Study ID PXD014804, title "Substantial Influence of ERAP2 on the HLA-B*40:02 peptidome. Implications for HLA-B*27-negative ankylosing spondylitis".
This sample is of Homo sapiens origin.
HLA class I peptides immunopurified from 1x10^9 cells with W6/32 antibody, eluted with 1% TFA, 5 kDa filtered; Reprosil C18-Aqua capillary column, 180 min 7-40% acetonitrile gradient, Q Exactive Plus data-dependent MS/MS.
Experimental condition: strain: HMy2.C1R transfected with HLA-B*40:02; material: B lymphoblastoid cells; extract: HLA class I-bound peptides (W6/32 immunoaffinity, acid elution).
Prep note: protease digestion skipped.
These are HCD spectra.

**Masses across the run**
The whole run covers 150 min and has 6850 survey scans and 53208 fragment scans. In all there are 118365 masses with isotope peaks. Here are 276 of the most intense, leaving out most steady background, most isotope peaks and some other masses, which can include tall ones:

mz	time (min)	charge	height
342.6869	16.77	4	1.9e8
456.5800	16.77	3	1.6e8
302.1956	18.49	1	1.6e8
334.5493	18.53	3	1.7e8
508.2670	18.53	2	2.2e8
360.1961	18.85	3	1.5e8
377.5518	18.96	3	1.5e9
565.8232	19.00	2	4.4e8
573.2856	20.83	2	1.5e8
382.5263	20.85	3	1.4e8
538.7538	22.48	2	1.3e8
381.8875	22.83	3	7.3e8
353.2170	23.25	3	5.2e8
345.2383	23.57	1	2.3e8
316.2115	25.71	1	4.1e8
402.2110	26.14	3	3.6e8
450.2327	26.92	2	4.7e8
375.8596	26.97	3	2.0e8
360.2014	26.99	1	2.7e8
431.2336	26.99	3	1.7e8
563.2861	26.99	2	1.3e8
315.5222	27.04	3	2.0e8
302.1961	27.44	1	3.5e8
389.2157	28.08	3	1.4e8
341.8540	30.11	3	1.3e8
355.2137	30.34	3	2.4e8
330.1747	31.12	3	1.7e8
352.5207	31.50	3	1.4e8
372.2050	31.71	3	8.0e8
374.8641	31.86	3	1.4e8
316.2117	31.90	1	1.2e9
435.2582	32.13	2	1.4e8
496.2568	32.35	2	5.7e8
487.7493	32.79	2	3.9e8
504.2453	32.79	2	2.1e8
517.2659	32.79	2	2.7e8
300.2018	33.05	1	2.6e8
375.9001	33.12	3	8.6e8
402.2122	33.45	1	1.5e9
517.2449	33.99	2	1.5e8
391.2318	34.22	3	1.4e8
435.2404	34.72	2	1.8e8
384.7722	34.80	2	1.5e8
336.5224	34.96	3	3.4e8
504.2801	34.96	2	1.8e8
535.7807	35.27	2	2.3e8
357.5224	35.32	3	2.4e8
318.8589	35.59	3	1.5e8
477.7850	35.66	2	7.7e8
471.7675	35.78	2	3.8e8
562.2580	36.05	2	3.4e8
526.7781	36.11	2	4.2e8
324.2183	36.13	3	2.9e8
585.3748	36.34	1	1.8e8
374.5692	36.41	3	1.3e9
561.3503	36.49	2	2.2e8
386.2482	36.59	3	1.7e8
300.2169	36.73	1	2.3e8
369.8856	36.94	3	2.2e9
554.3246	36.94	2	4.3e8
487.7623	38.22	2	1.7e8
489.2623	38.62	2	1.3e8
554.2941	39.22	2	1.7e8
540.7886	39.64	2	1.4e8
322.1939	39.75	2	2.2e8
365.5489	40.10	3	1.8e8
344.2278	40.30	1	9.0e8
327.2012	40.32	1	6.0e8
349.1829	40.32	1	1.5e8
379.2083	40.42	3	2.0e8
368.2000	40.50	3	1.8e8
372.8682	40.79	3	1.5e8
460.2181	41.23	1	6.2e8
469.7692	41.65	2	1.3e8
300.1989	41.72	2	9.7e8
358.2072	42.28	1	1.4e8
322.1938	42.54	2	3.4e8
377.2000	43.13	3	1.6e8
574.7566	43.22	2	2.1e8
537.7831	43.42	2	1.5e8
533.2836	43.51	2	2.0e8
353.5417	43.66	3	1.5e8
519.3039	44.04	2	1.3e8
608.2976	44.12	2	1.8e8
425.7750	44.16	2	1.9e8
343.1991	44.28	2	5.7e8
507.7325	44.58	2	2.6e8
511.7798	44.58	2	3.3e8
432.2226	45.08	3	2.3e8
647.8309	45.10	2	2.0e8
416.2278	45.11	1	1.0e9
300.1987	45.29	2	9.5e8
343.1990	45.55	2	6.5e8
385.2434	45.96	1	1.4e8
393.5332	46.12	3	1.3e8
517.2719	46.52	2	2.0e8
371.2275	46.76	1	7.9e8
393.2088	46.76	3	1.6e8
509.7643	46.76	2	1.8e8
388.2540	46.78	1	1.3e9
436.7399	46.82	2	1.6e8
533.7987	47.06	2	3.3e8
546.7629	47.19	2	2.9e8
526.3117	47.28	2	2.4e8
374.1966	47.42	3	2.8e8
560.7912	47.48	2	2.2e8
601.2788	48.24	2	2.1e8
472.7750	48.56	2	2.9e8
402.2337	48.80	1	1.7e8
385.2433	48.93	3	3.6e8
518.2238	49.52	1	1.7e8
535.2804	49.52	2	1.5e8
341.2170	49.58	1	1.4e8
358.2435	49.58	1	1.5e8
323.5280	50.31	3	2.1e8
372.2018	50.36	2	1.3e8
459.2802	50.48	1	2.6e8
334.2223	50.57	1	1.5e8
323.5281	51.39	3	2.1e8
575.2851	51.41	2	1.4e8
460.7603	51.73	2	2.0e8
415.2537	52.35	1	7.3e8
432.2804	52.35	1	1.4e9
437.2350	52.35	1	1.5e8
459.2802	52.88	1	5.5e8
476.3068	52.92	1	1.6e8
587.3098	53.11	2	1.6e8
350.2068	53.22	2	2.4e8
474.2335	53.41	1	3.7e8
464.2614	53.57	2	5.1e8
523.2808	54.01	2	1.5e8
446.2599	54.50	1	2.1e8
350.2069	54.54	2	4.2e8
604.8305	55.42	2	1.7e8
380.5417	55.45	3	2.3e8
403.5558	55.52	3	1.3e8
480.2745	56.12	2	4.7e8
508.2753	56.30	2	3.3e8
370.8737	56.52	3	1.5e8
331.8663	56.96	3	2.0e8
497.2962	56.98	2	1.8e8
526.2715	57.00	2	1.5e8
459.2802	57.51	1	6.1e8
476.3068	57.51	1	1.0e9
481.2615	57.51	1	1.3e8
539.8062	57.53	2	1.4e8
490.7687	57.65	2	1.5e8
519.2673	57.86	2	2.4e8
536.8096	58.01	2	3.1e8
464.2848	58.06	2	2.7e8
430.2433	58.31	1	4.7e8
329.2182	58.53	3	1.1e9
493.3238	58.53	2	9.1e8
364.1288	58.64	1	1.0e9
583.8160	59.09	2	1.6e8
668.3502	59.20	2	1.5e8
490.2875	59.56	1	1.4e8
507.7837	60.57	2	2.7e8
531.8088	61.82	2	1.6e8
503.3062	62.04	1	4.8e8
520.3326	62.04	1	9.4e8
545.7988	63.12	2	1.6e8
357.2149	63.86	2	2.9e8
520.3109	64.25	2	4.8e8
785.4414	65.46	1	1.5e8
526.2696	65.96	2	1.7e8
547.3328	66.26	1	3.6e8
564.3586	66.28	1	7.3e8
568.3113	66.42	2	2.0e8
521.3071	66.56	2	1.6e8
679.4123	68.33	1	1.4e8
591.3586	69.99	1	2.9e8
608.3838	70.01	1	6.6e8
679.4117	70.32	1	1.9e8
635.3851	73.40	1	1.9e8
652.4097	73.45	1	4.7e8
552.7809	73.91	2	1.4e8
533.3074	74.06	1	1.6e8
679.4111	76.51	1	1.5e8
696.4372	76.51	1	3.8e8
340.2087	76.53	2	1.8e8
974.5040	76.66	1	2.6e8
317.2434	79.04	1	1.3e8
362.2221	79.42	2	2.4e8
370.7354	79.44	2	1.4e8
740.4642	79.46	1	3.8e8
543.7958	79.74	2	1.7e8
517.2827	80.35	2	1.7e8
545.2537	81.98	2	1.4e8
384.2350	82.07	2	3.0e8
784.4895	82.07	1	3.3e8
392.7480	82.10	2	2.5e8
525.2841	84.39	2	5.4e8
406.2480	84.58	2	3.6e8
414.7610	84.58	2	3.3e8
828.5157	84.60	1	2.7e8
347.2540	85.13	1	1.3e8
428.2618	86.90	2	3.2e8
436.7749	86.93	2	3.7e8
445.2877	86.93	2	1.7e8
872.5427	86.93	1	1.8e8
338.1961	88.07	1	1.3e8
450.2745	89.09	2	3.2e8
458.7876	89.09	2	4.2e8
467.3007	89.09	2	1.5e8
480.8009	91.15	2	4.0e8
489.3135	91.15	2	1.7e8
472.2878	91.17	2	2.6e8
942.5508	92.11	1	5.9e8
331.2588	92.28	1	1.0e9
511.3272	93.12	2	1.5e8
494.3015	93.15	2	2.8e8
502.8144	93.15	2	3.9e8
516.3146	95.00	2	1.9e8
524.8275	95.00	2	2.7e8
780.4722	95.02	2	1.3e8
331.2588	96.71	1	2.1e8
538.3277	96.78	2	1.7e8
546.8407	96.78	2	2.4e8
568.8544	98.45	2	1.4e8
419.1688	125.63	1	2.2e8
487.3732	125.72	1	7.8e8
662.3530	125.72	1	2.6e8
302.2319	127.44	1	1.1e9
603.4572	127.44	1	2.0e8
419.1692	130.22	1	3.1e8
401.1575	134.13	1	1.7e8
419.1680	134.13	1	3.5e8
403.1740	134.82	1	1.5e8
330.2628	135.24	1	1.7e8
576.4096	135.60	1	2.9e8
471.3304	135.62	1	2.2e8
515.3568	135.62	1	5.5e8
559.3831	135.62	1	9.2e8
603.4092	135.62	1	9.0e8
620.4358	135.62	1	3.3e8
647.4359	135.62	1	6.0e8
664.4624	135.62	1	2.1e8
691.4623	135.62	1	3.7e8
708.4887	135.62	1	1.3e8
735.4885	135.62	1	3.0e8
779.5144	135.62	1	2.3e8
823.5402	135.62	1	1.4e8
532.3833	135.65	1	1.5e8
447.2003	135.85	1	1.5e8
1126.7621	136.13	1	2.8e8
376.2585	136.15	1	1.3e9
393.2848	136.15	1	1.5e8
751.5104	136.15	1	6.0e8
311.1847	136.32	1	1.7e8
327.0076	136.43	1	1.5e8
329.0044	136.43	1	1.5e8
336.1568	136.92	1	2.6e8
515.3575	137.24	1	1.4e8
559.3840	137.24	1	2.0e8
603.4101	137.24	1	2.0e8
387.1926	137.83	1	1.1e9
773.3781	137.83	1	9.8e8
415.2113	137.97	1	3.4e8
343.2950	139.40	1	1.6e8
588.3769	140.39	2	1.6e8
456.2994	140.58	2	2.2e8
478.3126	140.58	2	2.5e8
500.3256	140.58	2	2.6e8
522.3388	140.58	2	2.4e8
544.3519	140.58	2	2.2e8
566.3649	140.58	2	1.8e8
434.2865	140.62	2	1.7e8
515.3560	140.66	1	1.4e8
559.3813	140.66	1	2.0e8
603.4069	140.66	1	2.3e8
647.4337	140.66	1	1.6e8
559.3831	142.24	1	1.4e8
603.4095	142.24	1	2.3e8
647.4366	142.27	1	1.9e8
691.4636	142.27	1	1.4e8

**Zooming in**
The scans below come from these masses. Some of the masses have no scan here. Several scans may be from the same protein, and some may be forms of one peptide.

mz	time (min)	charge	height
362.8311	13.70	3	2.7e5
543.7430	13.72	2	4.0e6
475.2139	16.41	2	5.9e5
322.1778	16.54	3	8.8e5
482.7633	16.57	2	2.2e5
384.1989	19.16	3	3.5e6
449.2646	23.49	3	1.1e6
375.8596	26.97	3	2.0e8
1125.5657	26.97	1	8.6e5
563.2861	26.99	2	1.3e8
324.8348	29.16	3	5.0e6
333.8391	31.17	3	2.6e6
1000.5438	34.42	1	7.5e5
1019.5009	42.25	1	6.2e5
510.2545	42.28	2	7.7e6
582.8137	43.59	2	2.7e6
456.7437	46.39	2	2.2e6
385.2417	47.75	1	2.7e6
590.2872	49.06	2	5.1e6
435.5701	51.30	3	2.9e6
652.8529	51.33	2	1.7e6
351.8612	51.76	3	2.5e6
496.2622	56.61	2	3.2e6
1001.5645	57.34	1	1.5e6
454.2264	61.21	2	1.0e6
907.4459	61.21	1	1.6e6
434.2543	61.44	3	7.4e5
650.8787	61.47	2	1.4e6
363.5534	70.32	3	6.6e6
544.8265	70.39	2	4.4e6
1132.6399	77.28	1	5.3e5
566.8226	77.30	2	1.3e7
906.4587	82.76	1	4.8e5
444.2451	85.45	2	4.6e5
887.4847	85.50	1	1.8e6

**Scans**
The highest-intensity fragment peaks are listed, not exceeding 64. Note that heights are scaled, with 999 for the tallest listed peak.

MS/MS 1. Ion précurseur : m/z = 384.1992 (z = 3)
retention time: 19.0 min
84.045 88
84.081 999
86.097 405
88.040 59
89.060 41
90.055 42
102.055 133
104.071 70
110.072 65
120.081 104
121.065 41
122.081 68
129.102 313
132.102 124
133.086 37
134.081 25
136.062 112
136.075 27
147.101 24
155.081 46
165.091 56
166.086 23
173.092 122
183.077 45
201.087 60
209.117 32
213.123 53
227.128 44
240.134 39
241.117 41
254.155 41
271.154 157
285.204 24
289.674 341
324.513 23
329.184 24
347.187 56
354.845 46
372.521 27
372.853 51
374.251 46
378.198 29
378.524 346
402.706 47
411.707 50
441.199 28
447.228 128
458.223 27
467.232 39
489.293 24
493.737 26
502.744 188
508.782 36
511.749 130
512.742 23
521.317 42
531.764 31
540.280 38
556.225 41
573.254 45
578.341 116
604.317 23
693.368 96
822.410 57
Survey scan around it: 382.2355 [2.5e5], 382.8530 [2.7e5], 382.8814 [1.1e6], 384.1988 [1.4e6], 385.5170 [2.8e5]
Ions assigned: Imm-E-H2O (84.045); Imm-K-NH3 (84.081); Imm-D (88.040); y1 (90.055); Imm-E (102.055); Imm-F (120.081); b2-H2O (240.134); b2-NH3 (241.117); y5++ (289.674); b3 (329.184); y6++ (347.187); y3 (374.251); parent-H2O+++ (378.198); parent-NH3+++ (378.524); y7-H2O++ (402.706); y7++ (411.707); b4-NH3 (441.199); y8++ (447.228); b4 (458.223); internal-GFRK (489.293); y9-H2O++ (502.744); y9++ (511.749); y4 (521.317); b5-NH3 (556.225); b5 (573.254); y5 (578.341); y6 (693.368); y7 (822.410)
Interpretation: KEAEDGFRKA
Estimated confidence: 0.99
Protein: Protein kinase C and casein kinase substrate in neurons protein 2 (PACSIN2, Q9UNF0) (or a close relative)

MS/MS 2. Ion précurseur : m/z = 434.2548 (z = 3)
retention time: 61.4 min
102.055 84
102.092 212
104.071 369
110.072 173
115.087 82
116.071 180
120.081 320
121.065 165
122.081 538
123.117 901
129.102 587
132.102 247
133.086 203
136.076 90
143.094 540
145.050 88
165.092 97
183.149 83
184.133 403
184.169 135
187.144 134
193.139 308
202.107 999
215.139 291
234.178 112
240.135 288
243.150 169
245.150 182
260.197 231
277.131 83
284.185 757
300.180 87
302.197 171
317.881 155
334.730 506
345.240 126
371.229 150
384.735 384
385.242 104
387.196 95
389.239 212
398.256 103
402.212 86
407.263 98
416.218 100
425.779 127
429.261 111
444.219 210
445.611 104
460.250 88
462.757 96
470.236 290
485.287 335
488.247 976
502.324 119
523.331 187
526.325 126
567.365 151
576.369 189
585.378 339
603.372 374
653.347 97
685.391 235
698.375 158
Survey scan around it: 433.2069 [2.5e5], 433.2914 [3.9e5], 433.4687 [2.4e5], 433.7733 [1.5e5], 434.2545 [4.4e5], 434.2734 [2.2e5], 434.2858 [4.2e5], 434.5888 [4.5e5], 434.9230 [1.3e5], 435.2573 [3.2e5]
Ions assigned: Imm-E (102.055); y1 (132.102); y4-NH3++ (243.150); y2 (260.197); y3-H2O (371.229); b3 (387.196); y3 (389.239); y7-H2O++ (398.256); y7++ (407.263); a4 (460.250); b4-H2O (470.236); b4 (488.247); y4 (502.324); y5 (603.372)
Interpretation: RETTPLTIEKL
Estimated confidence: 0.99
Protein: G1/S-specific cyclin-D3 (CCND3, P30281)

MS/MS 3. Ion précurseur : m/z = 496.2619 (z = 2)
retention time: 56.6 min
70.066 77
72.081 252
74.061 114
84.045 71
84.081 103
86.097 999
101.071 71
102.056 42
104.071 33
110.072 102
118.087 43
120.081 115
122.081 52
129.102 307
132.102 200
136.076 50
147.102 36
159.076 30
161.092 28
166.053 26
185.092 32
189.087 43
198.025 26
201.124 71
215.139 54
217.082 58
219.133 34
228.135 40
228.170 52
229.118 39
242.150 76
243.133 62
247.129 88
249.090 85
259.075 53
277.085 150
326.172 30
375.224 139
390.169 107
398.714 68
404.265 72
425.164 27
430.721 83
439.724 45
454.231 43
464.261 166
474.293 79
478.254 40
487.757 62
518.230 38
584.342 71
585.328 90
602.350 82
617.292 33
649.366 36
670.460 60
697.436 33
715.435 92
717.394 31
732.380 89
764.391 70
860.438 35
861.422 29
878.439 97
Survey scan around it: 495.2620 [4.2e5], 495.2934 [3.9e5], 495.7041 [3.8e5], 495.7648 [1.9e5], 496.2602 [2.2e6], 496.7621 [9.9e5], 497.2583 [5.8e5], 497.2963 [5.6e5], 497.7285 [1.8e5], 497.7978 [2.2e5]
Ions assigned: Imm-V (72.081); Imm-E-H2O (84.045); Imm-K-NH3 (84.081); Imm-L/I (86.097); Imm-Q (101.071); Imm-E (102.056); y1 (132.102); internal-EI-CO (215.139); internal-QV (228.135); internal-VK (228.170); y2-H2O (229.118); internal-IQ (242.150); internal-EI (243.133); y2 (247.129); a2 (249.090); b2-H2O (259.075); b2 (277.085); b3-CH4SO (326.172); y3 (375.224); b3 (390.169); b4-CH4SO (454.231); parent-CH4SO++ (464.261); y4 (474.293); b4 (518.230); y5-H2O (584.342); y5-NH3 (585.328); y5 (602.350); b5 (617.292); y6 (715.435)
Interpretation: M(+15.99)EIQVKDL
Estimated confidence: 0.99
Protein: Nucleoprotein TPR (TPR, P12270)

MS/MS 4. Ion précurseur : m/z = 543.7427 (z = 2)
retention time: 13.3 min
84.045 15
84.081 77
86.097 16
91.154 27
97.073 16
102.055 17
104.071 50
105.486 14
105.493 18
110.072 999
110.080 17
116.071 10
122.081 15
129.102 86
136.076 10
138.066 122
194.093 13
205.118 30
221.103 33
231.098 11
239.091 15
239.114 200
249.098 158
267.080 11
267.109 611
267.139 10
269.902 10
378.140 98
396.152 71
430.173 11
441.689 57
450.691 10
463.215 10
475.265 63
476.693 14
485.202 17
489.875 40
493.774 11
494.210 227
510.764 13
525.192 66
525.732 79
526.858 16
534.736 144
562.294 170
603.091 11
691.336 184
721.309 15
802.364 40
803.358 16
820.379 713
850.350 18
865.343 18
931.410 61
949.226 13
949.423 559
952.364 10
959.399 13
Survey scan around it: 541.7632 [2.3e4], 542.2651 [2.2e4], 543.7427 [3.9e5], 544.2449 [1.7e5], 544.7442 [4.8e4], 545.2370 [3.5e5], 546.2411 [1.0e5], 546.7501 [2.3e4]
Ions assigned: Imm-E-H2O (84.045); Imm-E (102.055); Imm-H (110.072); y2 (205.118); a2 (239.114); b2-H2O (249.098); b2 (267.109); b3-H2O (378.140); b3 (396.152); b8++ (441.689); y5 (475.265); b9-NH3++ (476.693); b9++ (485.202); b4 (525.192); parent-H2O++ (534.736); y6 (562.294); y7 (691.336); y8-H2O (802.364); y8-NH3 (803.358); y8 (820.379); b8-NH3 (865.343); y9-H2O (931.410); y9 (949.423); b9-NH3 (952.364)
Interpretation: HEEESGGRSV
Estimated confidence: 0.99
Protein: Nucleoprotein TPR (TPR, P12270)

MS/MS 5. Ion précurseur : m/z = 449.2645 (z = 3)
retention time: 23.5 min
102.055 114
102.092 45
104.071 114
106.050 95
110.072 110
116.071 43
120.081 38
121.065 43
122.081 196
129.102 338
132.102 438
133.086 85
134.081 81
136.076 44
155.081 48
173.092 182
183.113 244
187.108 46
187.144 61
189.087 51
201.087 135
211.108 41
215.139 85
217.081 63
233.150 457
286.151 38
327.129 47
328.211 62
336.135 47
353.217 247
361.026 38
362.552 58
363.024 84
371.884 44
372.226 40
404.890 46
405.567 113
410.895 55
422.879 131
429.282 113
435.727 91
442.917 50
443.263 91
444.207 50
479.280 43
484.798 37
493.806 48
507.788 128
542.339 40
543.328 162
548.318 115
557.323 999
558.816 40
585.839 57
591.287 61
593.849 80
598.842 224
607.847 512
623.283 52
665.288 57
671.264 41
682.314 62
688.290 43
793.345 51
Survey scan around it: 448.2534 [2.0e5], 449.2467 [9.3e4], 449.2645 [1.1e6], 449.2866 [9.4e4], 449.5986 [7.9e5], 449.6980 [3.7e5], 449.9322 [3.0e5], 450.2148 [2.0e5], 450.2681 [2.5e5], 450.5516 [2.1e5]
Ions assigned: Imm-E (102.055); y1 (132.102); internal-AT-H2O (155.081); internal-AT (173.092); internal-TD-CO (189.087); y2-H2O (215.139); internal-TD (217.081); y2 (233.150); b2 (286.151); internal-KKAT (429.282); parent-H2O+++ (443.263); b8++ (479.280); b9++ (507.788); b4 (542.339); b10-H2O++ (548.318); b10++ (557.323); b11-H2O++ (598.842); b11++ (607.847)
Interpretation: REKKKATDGVTL
Estimated confidence: 0.99
Protein: Protein kinase C and casein kinase substrate in neurons protein 2 (PACSIN2, Q9UNF0)

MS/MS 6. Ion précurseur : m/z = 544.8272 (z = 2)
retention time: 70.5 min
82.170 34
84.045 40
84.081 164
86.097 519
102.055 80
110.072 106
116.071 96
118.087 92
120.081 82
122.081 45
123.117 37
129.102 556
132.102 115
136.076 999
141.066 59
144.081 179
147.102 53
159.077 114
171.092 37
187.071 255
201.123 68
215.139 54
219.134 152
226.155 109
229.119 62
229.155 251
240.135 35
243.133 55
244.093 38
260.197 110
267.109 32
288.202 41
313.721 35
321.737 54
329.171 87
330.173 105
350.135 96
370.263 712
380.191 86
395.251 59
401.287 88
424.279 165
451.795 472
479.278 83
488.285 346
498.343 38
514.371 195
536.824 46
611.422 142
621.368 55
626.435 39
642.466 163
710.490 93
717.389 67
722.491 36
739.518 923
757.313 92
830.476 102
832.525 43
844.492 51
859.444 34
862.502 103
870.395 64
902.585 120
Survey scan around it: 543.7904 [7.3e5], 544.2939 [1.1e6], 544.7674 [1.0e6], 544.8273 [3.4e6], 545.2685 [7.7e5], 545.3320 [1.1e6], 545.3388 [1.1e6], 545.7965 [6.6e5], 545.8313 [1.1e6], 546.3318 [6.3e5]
Ions assigned: Imm-E-H2O (84.045); Imm-K-NH3 (84.081); Imm-L/I (86.097); Imm-E (102.055); y1 (132.102); Imm-Y (136.076); a2 (159.077); b2 (187.071); internal-PK (226.155); y2 (288.202); y5++ (321.737); b3 (350.135); y6++ (370.263); y3 (401.287); y7++ (451.795); b8++ (479.278); y4 (514.371); y5 (642.466); y6-NH3 (722.491); y6 (739.518); y7 (902.585)
Interpretation: GEYPKLLRL
Estimated confidence: 0.99
Protein: Conserved oligomeric Golgi complex subunit 5 (COG5, Q9UP83)

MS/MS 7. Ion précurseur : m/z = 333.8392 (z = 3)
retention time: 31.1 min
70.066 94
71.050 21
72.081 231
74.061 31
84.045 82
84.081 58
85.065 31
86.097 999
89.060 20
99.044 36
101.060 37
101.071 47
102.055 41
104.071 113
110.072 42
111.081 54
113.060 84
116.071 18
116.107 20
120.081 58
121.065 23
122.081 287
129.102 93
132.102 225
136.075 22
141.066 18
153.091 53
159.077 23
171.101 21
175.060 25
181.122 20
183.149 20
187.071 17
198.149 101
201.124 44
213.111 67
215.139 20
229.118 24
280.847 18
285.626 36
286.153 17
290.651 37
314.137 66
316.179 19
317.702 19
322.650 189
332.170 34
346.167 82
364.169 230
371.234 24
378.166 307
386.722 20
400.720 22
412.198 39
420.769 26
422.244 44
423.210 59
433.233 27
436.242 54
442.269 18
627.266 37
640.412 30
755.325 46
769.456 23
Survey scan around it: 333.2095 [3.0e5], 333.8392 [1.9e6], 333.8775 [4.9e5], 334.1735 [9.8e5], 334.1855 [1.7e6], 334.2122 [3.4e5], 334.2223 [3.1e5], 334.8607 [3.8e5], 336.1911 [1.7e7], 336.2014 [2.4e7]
Ions assigned: Imm-E-H2O (84.045); Imm-L/I (86.097); Imm-Q (101.071); Imm-E (102.055); Imm-H (110.072); y1 (132.102); b4++ (285.626); b2 (286.153); b5++ (314.137); b6++ (378.166); b3 (423.210); b5 (627.266); b6 (755.325)
Interpretation: REHM(+15.99)GQLL
Estimated confidence: 0.99
Protein: Eukaryotic translation initiation factor 4 gamma 1 (EIF4G1, Q04637)

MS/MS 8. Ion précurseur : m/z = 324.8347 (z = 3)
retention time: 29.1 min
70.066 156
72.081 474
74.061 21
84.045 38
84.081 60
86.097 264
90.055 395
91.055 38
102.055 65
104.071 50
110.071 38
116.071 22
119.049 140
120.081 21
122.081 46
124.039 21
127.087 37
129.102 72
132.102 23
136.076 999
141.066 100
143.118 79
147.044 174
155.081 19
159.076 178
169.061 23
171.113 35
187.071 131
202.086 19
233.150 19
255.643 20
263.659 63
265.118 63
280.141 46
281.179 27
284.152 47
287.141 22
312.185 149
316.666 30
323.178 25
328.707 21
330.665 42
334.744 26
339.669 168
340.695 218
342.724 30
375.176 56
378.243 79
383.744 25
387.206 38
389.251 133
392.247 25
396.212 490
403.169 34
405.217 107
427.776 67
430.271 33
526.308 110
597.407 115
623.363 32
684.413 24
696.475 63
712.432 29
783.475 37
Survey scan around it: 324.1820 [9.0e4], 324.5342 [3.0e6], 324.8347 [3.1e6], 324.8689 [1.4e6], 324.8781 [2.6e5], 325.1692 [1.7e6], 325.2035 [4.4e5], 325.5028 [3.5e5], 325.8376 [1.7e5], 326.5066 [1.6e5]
Ions assigned: Imm-P (70.066); Imm-T (74.061); Imm-E-H2O (84.045); Imm-L/I (86.097); Imm-E (102.055); Imm-H (110.071); internal-GP-CO (127.087); y1 (132.102); Imm-Y (136.076); internal-GP (155.081); internal-EG-CO (159.076); internal-EG-H2O (169.061); internal-EG (187.071); y2 (233.150); y4++ (263.659); a2 (265.118); y5++ (312.185); y6++ (340.695); y3 (389.251); y7-H2O++ (396.212); y7++ (405.217); y4 (526.308); y5 (623.363)
Interpretation: YEGPHRTL
Estimated confidence: 0.99
Protein: Dendrin (DDN, O94850)

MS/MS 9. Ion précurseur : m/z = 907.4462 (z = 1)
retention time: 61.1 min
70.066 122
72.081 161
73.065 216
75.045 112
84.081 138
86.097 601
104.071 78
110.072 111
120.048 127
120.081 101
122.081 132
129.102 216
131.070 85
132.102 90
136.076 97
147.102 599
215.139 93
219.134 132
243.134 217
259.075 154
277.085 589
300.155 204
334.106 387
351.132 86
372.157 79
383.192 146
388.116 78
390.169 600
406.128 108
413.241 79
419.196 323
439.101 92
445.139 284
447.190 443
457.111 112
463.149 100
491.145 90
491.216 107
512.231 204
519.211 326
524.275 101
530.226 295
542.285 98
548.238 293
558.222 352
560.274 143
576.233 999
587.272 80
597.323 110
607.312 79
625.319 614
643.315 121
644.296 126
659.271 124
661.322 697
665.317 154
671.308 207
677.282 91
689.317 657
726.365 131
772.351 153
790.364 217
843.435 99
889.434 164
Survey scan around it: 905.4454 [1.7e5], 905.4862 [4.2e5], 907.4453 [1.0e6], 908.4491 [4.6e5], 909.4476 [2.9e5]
Ions assigned: Imm-V (72.081); Imm-L/I (86.097); a2 (215.139); y2 (219.134); b2 (243.134); internal-EGI (300.155); internal-M(+15.99)EG (334.106); internal-EM(+15.99)E-H2O (388.116); b3 (390.169); internal-EM(+15.99)E (406.128); internal-M(+15.99)EGI (447.190); internal-EM(+15.99)EG (463.149); a4 (491.216); b5-CH4SO (512.231); b4 (519.211); a5 (548.238); b5-H2O (558.222); b5 (576.233); b6-CH4SO (625.319); a6 (661.322); y6 (665.317); b6-H2O (671.308); b6 (689.317); b7-CH4SO (726.365); b7-H2O (772.351); b7 (790.364); parent-H2O (889.434)
Interpretation: LEM(+15.99)EGITV
Estimated confidence: 0.99
Protein: Probable ATP-dependent RNA helicase DDX46 (DDX46, Q7L014)

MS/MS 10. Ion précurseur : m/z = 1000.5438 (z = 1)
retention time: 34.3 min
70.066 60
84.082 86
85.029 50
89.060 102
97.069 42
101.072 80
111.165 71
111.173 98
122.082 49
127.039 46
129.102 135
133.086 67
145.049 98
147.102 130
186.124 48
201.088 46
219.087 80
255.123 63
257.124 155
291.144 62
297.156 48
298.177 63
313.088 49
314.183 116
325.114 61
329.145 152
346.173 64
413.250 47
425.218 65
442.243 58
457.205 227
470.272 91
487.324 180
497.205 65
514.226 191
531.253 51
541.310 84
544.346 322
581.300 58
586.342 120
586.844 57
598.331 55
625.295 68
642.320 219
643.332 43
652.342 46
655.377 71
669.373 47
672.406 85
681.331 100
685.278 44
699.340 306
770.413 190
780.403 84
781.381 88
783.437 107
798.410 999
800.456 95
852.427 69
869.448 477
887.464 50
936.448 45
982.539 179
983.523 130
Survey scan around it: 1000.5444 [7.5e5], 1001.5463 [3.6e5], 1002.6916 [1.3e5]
Ions assigned: Imm-K-NH3 (84.082); Imm-Q (101.072); internal-GK (186.124); b2 (201.088); internal-QQ (257.124); internal-QGK (314.183); b3 (329.145); internal-QQGK (442.243); b4 (457.205); y5 (487.324); b5 (514.226); y6 (544.346); b6-NH3 (625.295); b6 (642.320); y7-NH3 (655.377); y7 (672.406); b7-H2O (681.331); b7 (699.340); a8 (770.413); b8-H2O (780.403); b8-NH3 (781.381); y8-NH3 (783.437); b8 (798.410); y8 (800.456); b9-NH3 (852.427); b9 (869.448); parent-H2O (982.539); parent-NH3 (983.523)
Interpretation: AEQQGKGVAL
Estimated confidence: 0.99
Protein: Eukaryotic translation initiation factor 4 gamma 1 (EIF4G1, Q04637)

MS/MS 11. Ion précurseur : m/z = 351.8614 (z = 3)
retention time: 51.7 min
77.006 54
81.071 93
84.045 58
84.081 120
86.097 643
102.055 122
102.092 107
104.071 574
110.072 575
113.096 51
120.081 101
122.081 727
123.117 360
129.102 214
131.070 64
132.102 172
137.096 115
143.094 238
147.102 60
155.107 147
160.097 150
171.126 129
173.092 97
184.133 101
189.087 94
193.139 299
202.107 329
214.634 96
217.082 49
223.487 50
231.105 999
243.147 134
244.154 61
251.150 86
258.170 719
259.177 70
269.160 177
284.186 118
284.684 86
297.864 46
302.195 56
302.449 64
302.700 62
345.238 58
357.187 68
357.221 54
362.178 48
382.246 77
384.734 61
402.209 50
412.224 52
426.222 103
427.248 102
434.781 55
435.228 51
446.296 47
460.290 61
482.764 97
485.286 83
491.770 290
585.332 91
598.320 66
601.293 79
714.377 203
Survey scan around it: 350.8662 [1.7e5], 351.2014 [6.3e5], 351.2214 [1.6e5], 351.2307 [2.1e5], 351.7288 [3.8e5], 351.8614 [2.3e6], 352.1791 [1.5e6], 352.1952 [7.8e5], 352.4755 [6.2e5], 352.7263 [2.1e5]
Ions assigned: Imm-E-H2O (84.045); Imm-L/I (86.097); Imm-E (102.055); Imm-H (110.072); y1 (132.102); a2 (173.092); y2-H2O (251.150); y2 (269.160); b3 (357.187); y3 (382.246); y7++ (427.248); y8-H2O++ (482.764); y8++ (491.770); y5 (598.320)
Interpretation: AERVSELHL
Estimated confidence: 0.99
Protein: Protein kinase C and casein kinase substrate in neurons protein 2 (PACSIN2, Q9UNF0)

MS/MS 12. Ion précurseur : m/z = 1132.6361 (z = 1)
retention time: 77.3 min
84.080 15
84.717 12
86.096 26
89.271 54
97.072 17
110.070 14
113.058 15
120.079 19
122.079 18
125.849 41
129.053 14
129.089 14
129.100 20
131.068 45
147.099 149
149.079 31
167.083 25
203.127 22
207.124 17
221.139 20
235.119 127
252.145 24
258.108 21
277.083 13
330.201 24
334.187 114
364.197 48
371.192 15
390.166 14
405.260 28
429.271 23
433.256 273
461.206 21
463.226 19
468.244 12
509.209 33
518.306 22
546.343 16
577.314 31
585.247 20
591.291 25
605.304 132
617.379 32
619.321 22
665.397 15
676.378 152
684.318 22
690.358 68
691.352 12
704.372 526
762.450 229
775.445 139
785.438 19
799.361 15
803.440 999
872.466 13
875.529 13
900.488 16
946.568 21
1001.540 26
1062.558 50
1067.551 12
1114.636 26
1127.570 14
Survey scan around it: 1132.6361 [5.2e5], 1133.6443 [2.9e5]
Ions assigned: Imm-L/I (86.096); Imm-H (110.070); internal-PH-CO (207.124); internal-PH (235.119); b3 (258.108); y3 (330.201); internal-PHV (334.187); b4 (371.192); y4 (429.271); internal-PHVV (433.256); b5 (468.244); b6 (605.304); y6 (665.397); a7 (676.378); b7 (704.372); y7 (762.450); a8 (775.445); b8 (803.440); y8 (875.529); b9 (900.488); y9 (946.568); b10 (1001.540)
Interpretation: GEALPHVVPTL
Estimated confidence: 0.99
Protein: Dynein axonemal assembly factor 5 (DNAAF5, Q86Y56)

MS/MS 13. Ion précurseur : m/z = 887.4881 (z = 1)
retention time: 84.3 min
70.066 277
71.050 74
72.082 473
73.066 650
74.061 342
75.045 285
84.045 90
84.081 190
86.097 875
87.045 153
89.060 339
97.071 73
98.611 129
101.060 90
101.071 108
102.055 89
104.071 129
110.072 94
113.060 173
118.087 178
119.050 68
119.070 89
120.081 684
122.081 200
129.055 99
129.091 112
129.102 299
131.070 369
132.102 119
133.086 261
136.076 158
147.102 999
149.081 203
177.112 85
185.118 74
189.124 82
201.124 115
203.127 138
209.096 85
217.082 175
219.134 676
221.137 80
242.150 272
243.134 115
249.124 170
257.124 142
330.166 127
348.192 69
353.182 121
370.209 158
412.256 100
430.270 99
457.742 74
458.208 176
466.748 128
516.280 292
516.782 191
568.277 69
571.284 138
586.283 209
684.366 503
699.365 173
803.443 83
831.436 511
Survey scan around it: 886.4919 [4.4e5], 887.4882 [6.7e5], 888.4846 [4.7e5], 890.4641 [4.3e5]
Ions assigned: Imm-E-H2O (84.045); Imm-L/I (86.097); Imm-Q (101.071); Imm-E (102.055); y1 (132.102); y2 (189.124); b2 (217.082); b3 (330.166); y4-H2O (412.256); y4 (430.270); b5-H2O (568.277); b5 (586.283); b6 (699.365)
Interpretation: SELQQLGL
Estimated confidence: 0.85

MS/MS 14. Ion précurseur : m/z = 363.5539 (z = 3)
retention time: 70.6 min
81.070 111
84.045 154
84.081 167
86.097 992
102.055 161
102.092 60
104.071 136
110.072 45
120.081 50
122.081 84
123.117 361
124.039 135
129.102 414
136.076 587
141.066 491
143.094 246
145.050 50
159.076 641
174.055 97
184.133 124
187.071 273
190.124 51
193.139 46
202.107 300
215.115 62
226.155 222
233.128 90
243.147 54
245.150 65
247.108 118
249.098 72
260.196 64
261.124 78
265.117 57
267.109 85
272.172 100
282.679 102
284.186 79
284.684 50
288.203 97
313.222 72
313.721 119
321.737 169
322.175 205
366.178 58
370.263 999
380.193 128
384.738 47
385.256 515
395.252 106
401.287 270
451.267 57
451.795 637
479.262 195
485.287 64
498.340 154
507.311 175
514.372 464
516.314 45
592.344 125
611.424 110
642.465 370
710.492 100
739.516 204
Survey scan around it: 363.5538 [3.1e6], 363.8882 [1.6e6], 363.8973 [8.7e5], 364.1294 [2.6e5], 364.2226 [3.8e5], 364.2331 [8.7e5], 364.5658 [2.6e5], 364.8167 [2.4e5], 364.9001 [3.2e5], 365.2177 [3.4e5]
Same neutral mass as scan 6, in a different charge state and at about the same time. Shared peaks include scan 6's y2, y3, y4, y5, y5++, y6, y6++ and y7++.
Ions assigned: Imm-E-H2O (84.045); Imm-K-NH3 (84.081); Imm-L/I (86.097); Imm-E (102.055); Imm-Y (136.076); a2 (159.076); b2 (187.071); internal-PK (226.155); internal-YP-CO (233.128); internal-YP (261.124); y2 (288.203); y5-NH3++ (313.222); y5++ (321.737); y6++ (370.263); y3 (401.287); y7++ (451.795); y8-H2O++ (507.311); y4 (514.372); y8++ (516.314); y5 (642.465); y6 (739.516)
Interpretation: GEYPKLLRL
Estimated confidence: 0.99
Protein: Conserved oligomeric Golgi complex subunit 5 (COG5, Q9UP83)
Likely co-fragmented peptide: IEHVIIPRI (3+), giving b3 (380.193); y3 (385.256); b4 (479.262); y4 (498.340); b5 (592.344); y5 (611.424); y6 (710.492)

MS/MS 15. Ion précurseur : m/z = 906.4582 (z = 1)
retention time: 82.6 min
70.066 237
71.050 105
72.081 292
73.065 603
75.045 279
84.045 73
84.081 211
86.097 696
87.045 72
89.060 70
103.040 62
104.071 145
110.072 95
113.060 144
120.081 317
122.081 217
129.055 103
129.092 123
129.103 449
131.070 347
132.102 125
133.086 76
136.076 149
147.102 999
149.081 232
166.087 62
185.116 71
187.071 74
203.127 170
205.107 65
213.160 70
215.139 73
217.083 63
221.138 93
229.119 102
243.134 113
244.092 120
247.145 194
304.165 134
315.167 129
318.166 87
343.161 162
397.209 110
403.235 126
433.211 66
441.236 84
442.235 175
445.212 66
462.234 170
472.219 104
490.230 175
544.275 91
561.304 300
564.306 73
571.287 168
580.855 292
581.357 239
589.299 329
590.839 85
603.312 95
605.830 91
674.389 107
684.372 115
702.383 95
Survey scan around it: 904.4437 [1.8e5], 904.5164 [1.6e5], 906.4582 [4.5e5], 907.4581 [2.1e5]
Ions assigned: Imm-V (72.081); Imm-E-H2O (84.045); Imm-L/I (86.097); Imm-F (120.081); b2 (187.071); b3 (244.092); internal-GVF (304.165); a4 (315.167); y3 (318.166); b4 (343.161); internal-GVFV (403.235); internal-EGVF (433.211); a5 (462.234); b5-H2O (472.219); b5 (490.230); a6 (561.304); y5 (564.306); b6-H2O (571.287); b6 (589.299); a7 (674.389); b7-H2O (684.372); b7 (702.383)
Interpretation: GEGVFVIDA
Estimated confidence: 0.99
Protein: Dendrin (DDN, O94850)

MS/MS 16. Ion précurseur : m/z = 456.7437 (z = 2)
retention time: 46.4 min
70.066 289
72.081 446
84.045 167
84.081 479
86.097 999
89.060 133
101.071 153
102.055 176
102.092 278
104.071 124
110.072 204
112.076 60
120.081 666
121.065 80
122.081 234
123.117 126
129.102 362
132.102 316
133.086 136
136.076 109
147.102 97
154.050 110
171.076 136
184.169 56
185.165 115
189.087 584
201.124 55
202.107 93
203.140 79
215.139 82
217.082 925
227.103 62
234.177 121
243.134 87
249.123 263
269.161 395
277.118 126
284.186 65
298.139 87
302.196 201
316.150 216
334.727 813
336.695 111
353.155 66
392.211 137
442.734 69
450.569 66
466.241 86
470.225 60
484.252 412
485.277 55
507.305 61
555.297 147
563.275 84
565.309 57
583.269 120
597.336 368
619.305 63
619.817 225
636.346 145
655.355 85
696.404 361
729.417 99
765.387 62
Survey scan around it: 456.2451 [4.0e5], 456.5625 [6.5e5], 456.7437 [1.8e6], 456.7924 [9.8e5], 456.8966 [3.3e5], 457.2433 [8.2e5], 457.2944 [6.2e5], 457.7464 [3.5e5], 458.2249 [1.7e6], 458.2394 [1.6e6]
Ions assigned: Imm-V (72.081); Imm-E-H2O (84.045); Imm-L/I (86.097); Imm-Q (101.071); Imm-E (102.055); Imm-H (110.072); y1 (132.102); a2 (189.087); internal-IS (201.124); b2 (217.082); y2 (269.161); b3-H2O (298.139); b3 (316.150); internal-SQH (353.155); y4-H2O (466.241); y4 (484.252); y5 (597.336); y6 (696.404)
Interpretation: SEVISQHL
Estimated confidence: 0.99
Protein: Nucleoprotein TPR (TPR, P12270)

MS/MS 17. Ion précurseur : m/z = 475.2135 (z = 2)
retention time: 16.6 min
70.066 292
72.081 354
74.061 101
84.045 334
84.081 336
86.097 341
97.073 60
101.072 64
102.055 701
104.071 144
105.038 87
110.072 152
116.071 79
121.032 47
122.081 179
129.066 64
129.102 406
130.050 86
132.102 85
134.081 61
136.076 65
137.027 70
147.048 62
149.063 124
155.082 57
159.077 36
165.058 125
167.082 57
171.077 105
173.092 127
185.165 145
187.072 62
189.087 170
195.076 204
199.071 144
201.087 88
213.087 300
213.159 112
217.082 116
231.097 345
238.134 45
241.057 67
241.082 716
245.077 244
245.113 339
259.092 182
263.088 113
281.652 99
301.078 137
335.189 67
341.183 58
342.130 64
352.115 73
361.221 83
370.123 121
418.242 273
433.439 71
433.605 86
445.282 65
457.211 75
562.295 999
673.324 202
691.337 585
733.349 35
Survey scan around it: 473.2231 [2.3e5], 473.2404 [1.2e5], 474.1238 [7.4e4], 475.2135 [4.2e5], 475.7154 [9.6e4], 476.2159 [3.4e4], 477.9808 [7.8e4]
Compared with scan 4, the neutral mass is about 137.06 Da lighter. The peaks in common include scan 4's y6 and y7. Moved by the same mass: that scan's b3 to 259.092 (b2 here).
Ions assigned: Imm-V (72.081); Imm-E-H2O (84.045); a1 (102.055); internal-ES-CO (189.087); internal-ES-H2O (199.071); internal-ES (217.082); a2 (231.097); y5++ (238.134); b2-H2O (241.082); b2 (259.092); y6++ (281.652); y3 (361.221); b3-H2O (370.123); y4 (418.242); y6 (562.295); y7-H2O (673.324); y7 (691.337)
Interpretation: EEESGGRSV
Estimated confidence: 0.99
Protein: Nucleoprotein TPR (TPR, P12270)

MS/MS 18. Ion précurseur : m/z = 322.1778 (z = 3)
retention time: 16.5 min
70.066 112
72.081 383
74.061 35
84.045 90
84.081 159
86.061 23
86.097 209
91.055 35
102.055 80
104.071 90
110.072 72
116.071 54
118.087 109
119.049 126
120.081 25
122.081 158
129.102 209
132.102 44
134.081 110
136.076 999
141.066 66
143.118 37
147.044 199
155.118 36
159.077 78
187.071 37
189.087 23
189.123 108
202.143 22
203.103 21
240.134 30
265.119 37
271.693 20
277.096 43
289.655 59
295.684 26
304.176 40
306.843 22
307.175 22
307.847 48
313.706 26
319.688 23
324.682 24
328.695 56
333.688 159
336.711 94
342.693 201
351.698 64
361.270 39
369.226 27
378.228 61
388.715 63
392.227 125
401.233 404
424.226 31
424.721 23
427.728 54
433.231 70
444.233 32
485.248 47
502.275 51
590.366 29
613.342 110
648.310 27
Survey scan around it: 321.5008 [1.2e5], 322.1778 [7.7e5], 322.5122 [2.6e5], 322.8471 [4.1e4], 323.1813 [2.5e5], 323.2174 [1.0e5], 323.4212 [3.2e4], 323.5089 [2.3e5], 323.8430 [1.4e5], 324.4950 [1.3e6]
Ions assigned: Imm-V (72.081); Imm-E-H2O (84.045); Imm-K-NH3 (84.081); Imm-E (102.055); y1 (118.087); Imm-Y (136.076); y2 (189.123); a2 (265.119); y6++ (336.711); y7-H2O++ (392.227); y7++ (401.233); b7++ (424.226); internal-ERAQ (485.248); b5 (648.310)
Interpretation: YERAQKAV
Estimated confidence: 0.99
Protein: Nucleoprotein TPR (TPR, P12270)

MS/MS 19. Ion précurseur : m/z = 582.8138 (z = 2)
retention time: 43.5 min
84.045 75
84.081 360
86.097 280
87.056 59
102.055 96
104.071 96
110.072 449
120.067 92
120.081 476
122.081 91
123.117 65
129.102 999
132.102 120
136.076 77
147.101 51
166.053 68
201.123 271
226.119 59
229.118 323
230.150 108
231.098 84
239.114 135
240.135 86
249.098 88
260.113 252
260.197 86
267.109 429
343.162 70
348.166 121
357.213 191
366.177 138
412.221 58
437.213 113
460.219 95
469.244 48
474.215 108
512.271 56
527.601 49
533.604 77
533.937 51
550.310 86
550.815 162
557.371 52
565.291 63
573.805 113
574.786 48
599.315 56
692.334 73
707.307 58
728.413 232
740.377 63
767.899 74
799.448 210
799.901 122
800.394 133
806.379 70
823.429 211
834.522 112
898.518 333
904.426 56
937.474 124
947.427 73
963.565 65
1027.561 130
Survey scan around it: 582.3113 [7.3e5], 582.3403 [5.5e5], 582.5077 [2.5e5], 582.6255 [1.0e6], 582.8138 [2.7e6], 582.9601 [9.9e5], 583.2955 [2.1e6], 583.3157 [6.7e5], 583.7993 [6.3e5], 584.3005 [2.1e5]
Ions assigned: Imm-E-H2O (84.045); Imm-L/I (86.097); Imm-E (102.055); Imm-H (110.072); y1 (166.053); y2-CH4SO (201.123); a2 (239.114); b2-H2O (249.098); b2 (267.109); b3-H2O (348.166); b3 (366.177); b4 (437.213); parent-CH4SO++ (550.815); parent-H2O++ (573.805); y6 (728.413); y7 (799.448); y8-CH4SO (834.522); y8 (898.518); y9-CH4SO (963.565); y9 (1027.561)
Interpretation: HEVAPPRLVM(+15.99)
Estimated confidence: 0.99
Protein: Non-receptor tyrosine-protein kinase TYK2 (TYK2, P29597)

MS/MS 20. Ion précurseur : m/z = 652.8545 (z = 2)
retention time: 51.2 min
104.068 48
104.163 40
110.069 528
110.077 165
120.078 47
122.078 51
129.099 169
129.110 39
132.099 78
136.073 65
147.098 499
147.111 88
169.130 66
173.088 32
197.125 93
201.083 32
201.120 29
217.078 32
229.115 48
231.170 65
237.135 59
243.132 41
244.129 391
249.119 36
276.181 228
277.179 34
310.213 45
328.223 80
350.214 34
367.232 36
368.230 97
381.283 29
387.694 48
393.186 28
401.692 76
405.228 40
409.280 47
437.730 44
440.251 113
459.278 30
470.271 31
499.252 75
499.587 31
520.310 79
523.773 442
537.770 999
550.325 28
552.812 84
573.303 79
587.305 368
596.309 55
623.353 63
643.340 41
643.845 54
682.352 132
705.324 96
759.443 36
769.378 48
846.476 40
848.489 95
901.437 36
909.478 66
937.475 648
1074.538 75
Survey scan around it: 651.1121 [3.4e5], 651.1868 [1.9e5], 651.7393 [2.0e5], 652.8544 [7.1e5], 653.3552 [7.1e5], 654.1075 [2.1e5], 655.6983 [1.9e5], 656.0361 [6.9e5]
Ions assigned: y2 (231.170); internal-HV (237.135); internal-EL (243.132); y3 (368.230); internal-SPAH (393.186); internal-PAHV (405.228); b4 (470.271); b10++ (537.770); y10++ (552.812); b11++ (587.305); y6 (623.353); parent-H2O++ (643.845); b6 (682.352); b7 (769.378); a9 (909.478); b9 (937.475); b10 (1074.538)
Interpretation: AELRPDSPAHVL
Estimated confidence: 0.99
Protein: Dual specificity protein phosphatase 2 (DUSP2, Q05923)

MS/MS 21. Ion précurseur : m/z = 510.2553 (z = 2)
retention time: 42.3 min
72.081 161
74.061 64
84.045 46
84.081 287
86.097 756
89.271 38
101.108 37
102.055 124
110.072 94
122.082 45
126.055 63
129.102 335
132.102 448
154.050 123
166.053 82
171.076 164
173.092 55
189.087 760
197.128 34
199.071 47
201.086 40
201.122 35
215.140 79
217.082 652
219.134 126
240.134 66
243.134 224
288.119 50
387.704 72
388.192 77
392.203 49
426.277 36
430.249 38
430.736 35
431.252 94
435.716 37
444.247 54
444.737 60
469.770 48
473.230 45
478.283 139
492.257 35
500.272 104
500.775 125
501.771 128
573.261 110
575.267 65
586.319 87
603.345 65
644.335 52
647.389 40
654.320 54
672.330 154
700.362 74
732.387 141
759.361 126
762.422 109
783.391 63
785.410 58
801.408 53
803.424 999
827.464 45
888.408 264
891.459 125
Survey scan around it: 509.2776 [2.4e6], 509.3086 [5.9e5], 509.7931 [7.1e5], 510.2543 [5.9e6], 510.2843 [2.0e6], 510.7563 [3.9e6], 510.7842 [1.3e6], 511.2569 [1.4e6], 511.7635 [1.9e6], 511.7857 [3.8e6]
Ions assigned: Imm-V (72.081); Imm-E-H2O (84.045); Imm-L/I (86.097); Imm-E (102.055); y1 (132.102); internal-EA-CO (173.092); a2 (189.087); b2-H2O (199.071); internal-EA (201.086); b2 (217.082); y2-H2O (243.134); b3 (288.119); b5 (573.261); y5-NH3 (586.319); y5 (603.345); a6 (644.335); b6-H2O (654.320); b6 (672.330); y6 (732.387); b7 (759.361); y7-H2O (785.410); y7 (803.424); b8 (888.408)
Interpretation: SEAERVSEL
Estimated confidence: 0.99
Protein: Protein kinase C and casein kinase substrate in neurons protein 2 (PACSIN2, Q9UNF0)

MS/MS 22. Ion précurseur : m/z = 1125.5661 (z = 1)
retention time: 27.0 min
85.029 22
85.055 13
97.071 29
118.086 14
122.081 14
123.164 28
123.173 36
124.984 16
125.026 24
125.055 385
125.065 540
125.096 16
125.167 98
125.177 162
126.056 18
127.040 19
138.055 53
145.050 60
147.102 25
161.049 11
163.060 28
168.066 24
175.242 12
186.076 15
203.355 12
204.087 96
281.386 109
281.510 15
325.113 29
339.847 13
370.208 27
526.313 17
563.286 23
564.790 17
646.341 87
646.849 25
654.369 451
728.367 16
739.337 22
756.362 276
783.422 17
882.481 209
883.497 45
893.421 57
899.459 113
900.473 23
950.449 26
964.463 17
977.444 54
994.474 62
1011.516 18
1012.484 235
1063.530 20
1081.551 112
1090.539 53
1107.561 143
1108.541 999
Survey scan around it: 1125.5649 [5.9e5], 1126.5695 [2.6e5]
Ions assigned: y3 (370.208); y4 (526.313); y5 (654.369); a6 (728.367); b6-NH3 (739.337); b6 (756.362); y6 (783.422); y7 (882.481); b7 (893.421); b8-NH3 (977.444); b8 (994.474); y8 (1011.516); parent-H2O (1107.561); parent-NH3 (1108.541)
Interpretation: NEVEQRHTL
Estimated confidence: 0.99
Protein: Nucleoprotein TPR (TPR, P12270)

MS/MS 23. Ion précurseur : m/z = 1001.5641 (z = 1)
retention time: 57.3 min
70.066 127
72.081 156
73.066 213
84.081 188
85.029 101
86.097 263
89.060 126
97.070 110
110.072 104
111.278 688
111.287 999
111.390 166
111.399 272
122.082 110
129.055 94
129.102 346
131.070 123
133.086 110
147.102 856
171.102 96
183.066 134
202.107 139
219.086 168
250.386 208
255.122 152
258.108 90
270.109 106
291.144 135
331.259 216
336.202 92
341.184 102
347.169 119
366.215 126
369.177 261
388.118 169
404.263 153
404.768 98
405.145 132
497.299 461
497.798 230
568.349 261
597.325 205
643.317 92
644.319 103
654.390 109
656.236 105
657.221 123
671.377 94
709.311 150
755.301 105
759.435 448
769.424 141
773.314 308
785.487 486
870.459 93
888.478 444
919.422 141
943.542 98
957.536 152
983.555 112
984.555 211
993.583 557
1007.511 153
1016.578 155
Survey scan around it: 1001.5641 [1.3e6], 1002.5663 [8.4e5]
Ions assigned: Imm-L/I (86.097); b6 (654.390); y6-NH3 (671.377); y7 (759.435); b8 (870.459); y8 (888.478); parent-H2O (983.555); parent-NH3 (984.555)
Interpretation: IEAALRESL
Estimated confidence: 0.90
Protein: G1/S-specific cyclin-D3 (CCND3, P30281)

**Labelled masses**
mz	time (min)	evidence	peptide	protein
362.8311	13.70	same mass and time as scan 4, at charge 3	HEEESGGRSV	TPR
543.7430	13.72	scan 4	HEEESGGRSV	TPR
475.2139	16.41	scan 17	EEESGGRSV	TPR
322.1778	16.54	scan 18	YERAQKAV	TPR
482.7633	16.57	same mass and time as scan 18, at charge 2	YERAQKAV	TPR
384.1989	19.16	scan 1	KEAEDGFRKA	PACSIN2 (or a close relative)
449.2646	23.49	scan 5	REKKKATDGVTL	PACSIN2
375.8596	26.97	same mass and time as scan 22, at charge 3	NEVEQRHTL	TPR
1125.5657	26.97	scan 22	NEVEQRHTL	TPR
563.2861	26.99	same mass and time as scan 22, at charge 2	NEVEQRHTL	TPR
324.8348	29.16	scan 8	YEGPHRTL	DDN
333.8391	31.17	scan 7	REHM(+15.99)GQLL	EIF4G1
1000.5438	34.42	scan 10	AEQQGKGVAL	EIF4G1
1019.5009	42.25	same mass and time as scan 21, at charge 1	SEAERVSEL	PACSIN2
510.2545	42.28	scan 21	SEAERVSEL	PACSIN2
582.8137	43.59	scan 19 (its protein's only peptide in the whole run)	HEVAPPRLVM(+15.99)	TYK2 (rests on one peptide)
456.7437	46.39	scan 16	SEVISQHL	TPR
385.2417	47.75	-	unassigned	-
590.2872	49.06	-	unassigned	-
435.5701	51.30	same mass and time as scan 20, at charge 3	AELRPDSPAHVL	DUSP2
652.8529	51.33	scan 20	AELRPDSPAHVL	DUSP2
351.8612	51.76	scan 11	AERVSELHL	PACSIN2
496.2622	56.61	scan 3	M(+15.99)EIQVKDL	TPR
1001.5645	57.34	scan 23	IEAALRESL	CCND3
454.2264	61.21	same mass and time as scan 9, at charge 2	LEM(+15.99)EGITV	DDX46
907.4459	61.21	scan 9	LEM(+15.99)EGITV	DDX46
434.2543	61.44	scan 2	RETTPLTIEKL	CCND3
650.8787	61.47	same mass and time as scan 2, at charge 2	RETTPLTIEKL	CCND3
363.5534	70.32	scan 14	GEYPKLLRL	COG5
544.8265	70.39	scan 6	GEYPKLLRL	COG5
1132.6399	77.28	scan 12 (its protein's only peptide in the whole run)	GEALPHVVPTL	DNAAF5 (rests on one peptide)
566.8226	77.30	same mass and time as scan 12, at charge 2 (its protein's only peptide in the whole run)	GEALPHVVPTL	DNAAF5 (rests on one peptide)
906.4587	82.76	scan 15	GEGVFVIDA	DDN
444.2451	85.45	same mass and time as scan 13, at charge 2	SELQQLGL	-
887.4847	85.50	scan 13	SELQQLGL	-

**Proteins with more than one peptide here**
- Scans 1, 5, 11 and 21: 4 peptides of Protein kinase C and casein kinase substrate in neurons protein 2 (PACSIN2, Q9UNF0). These scans cover residues 88-98, 132-141 and 315-326 of its 486 residues. 1 of the peptides could also come from a close relative.
- Scans 2 and 23: 2 peptides of G1/S-specific cyclin-D3 (CCND3, P30281). These scans cover residues 114-124 and 247-255 of its 292 residues.
- Scans 3, 4, 16, 17, 18 and 22: 6 peptides of Nucleoprotein TPR (TPR, P12270). These scans cover residues 444-451, 489-496, 530-537, 857-865 and 2202-2211 of its 2363 residues.
- Scans 7 and 10: 2 peptides of Eukaryotic translation initiation factor 4 gamma 1 (EIF4G1, Q04637). These scans cover residues 1294-1301 and 1570-1579 of its 1599 residues.
- Scans 8 and 15: 2 peptides of Dendrin (DDN, O94850). These scans cover residues 233-240 and 449-457 of its 711 residues.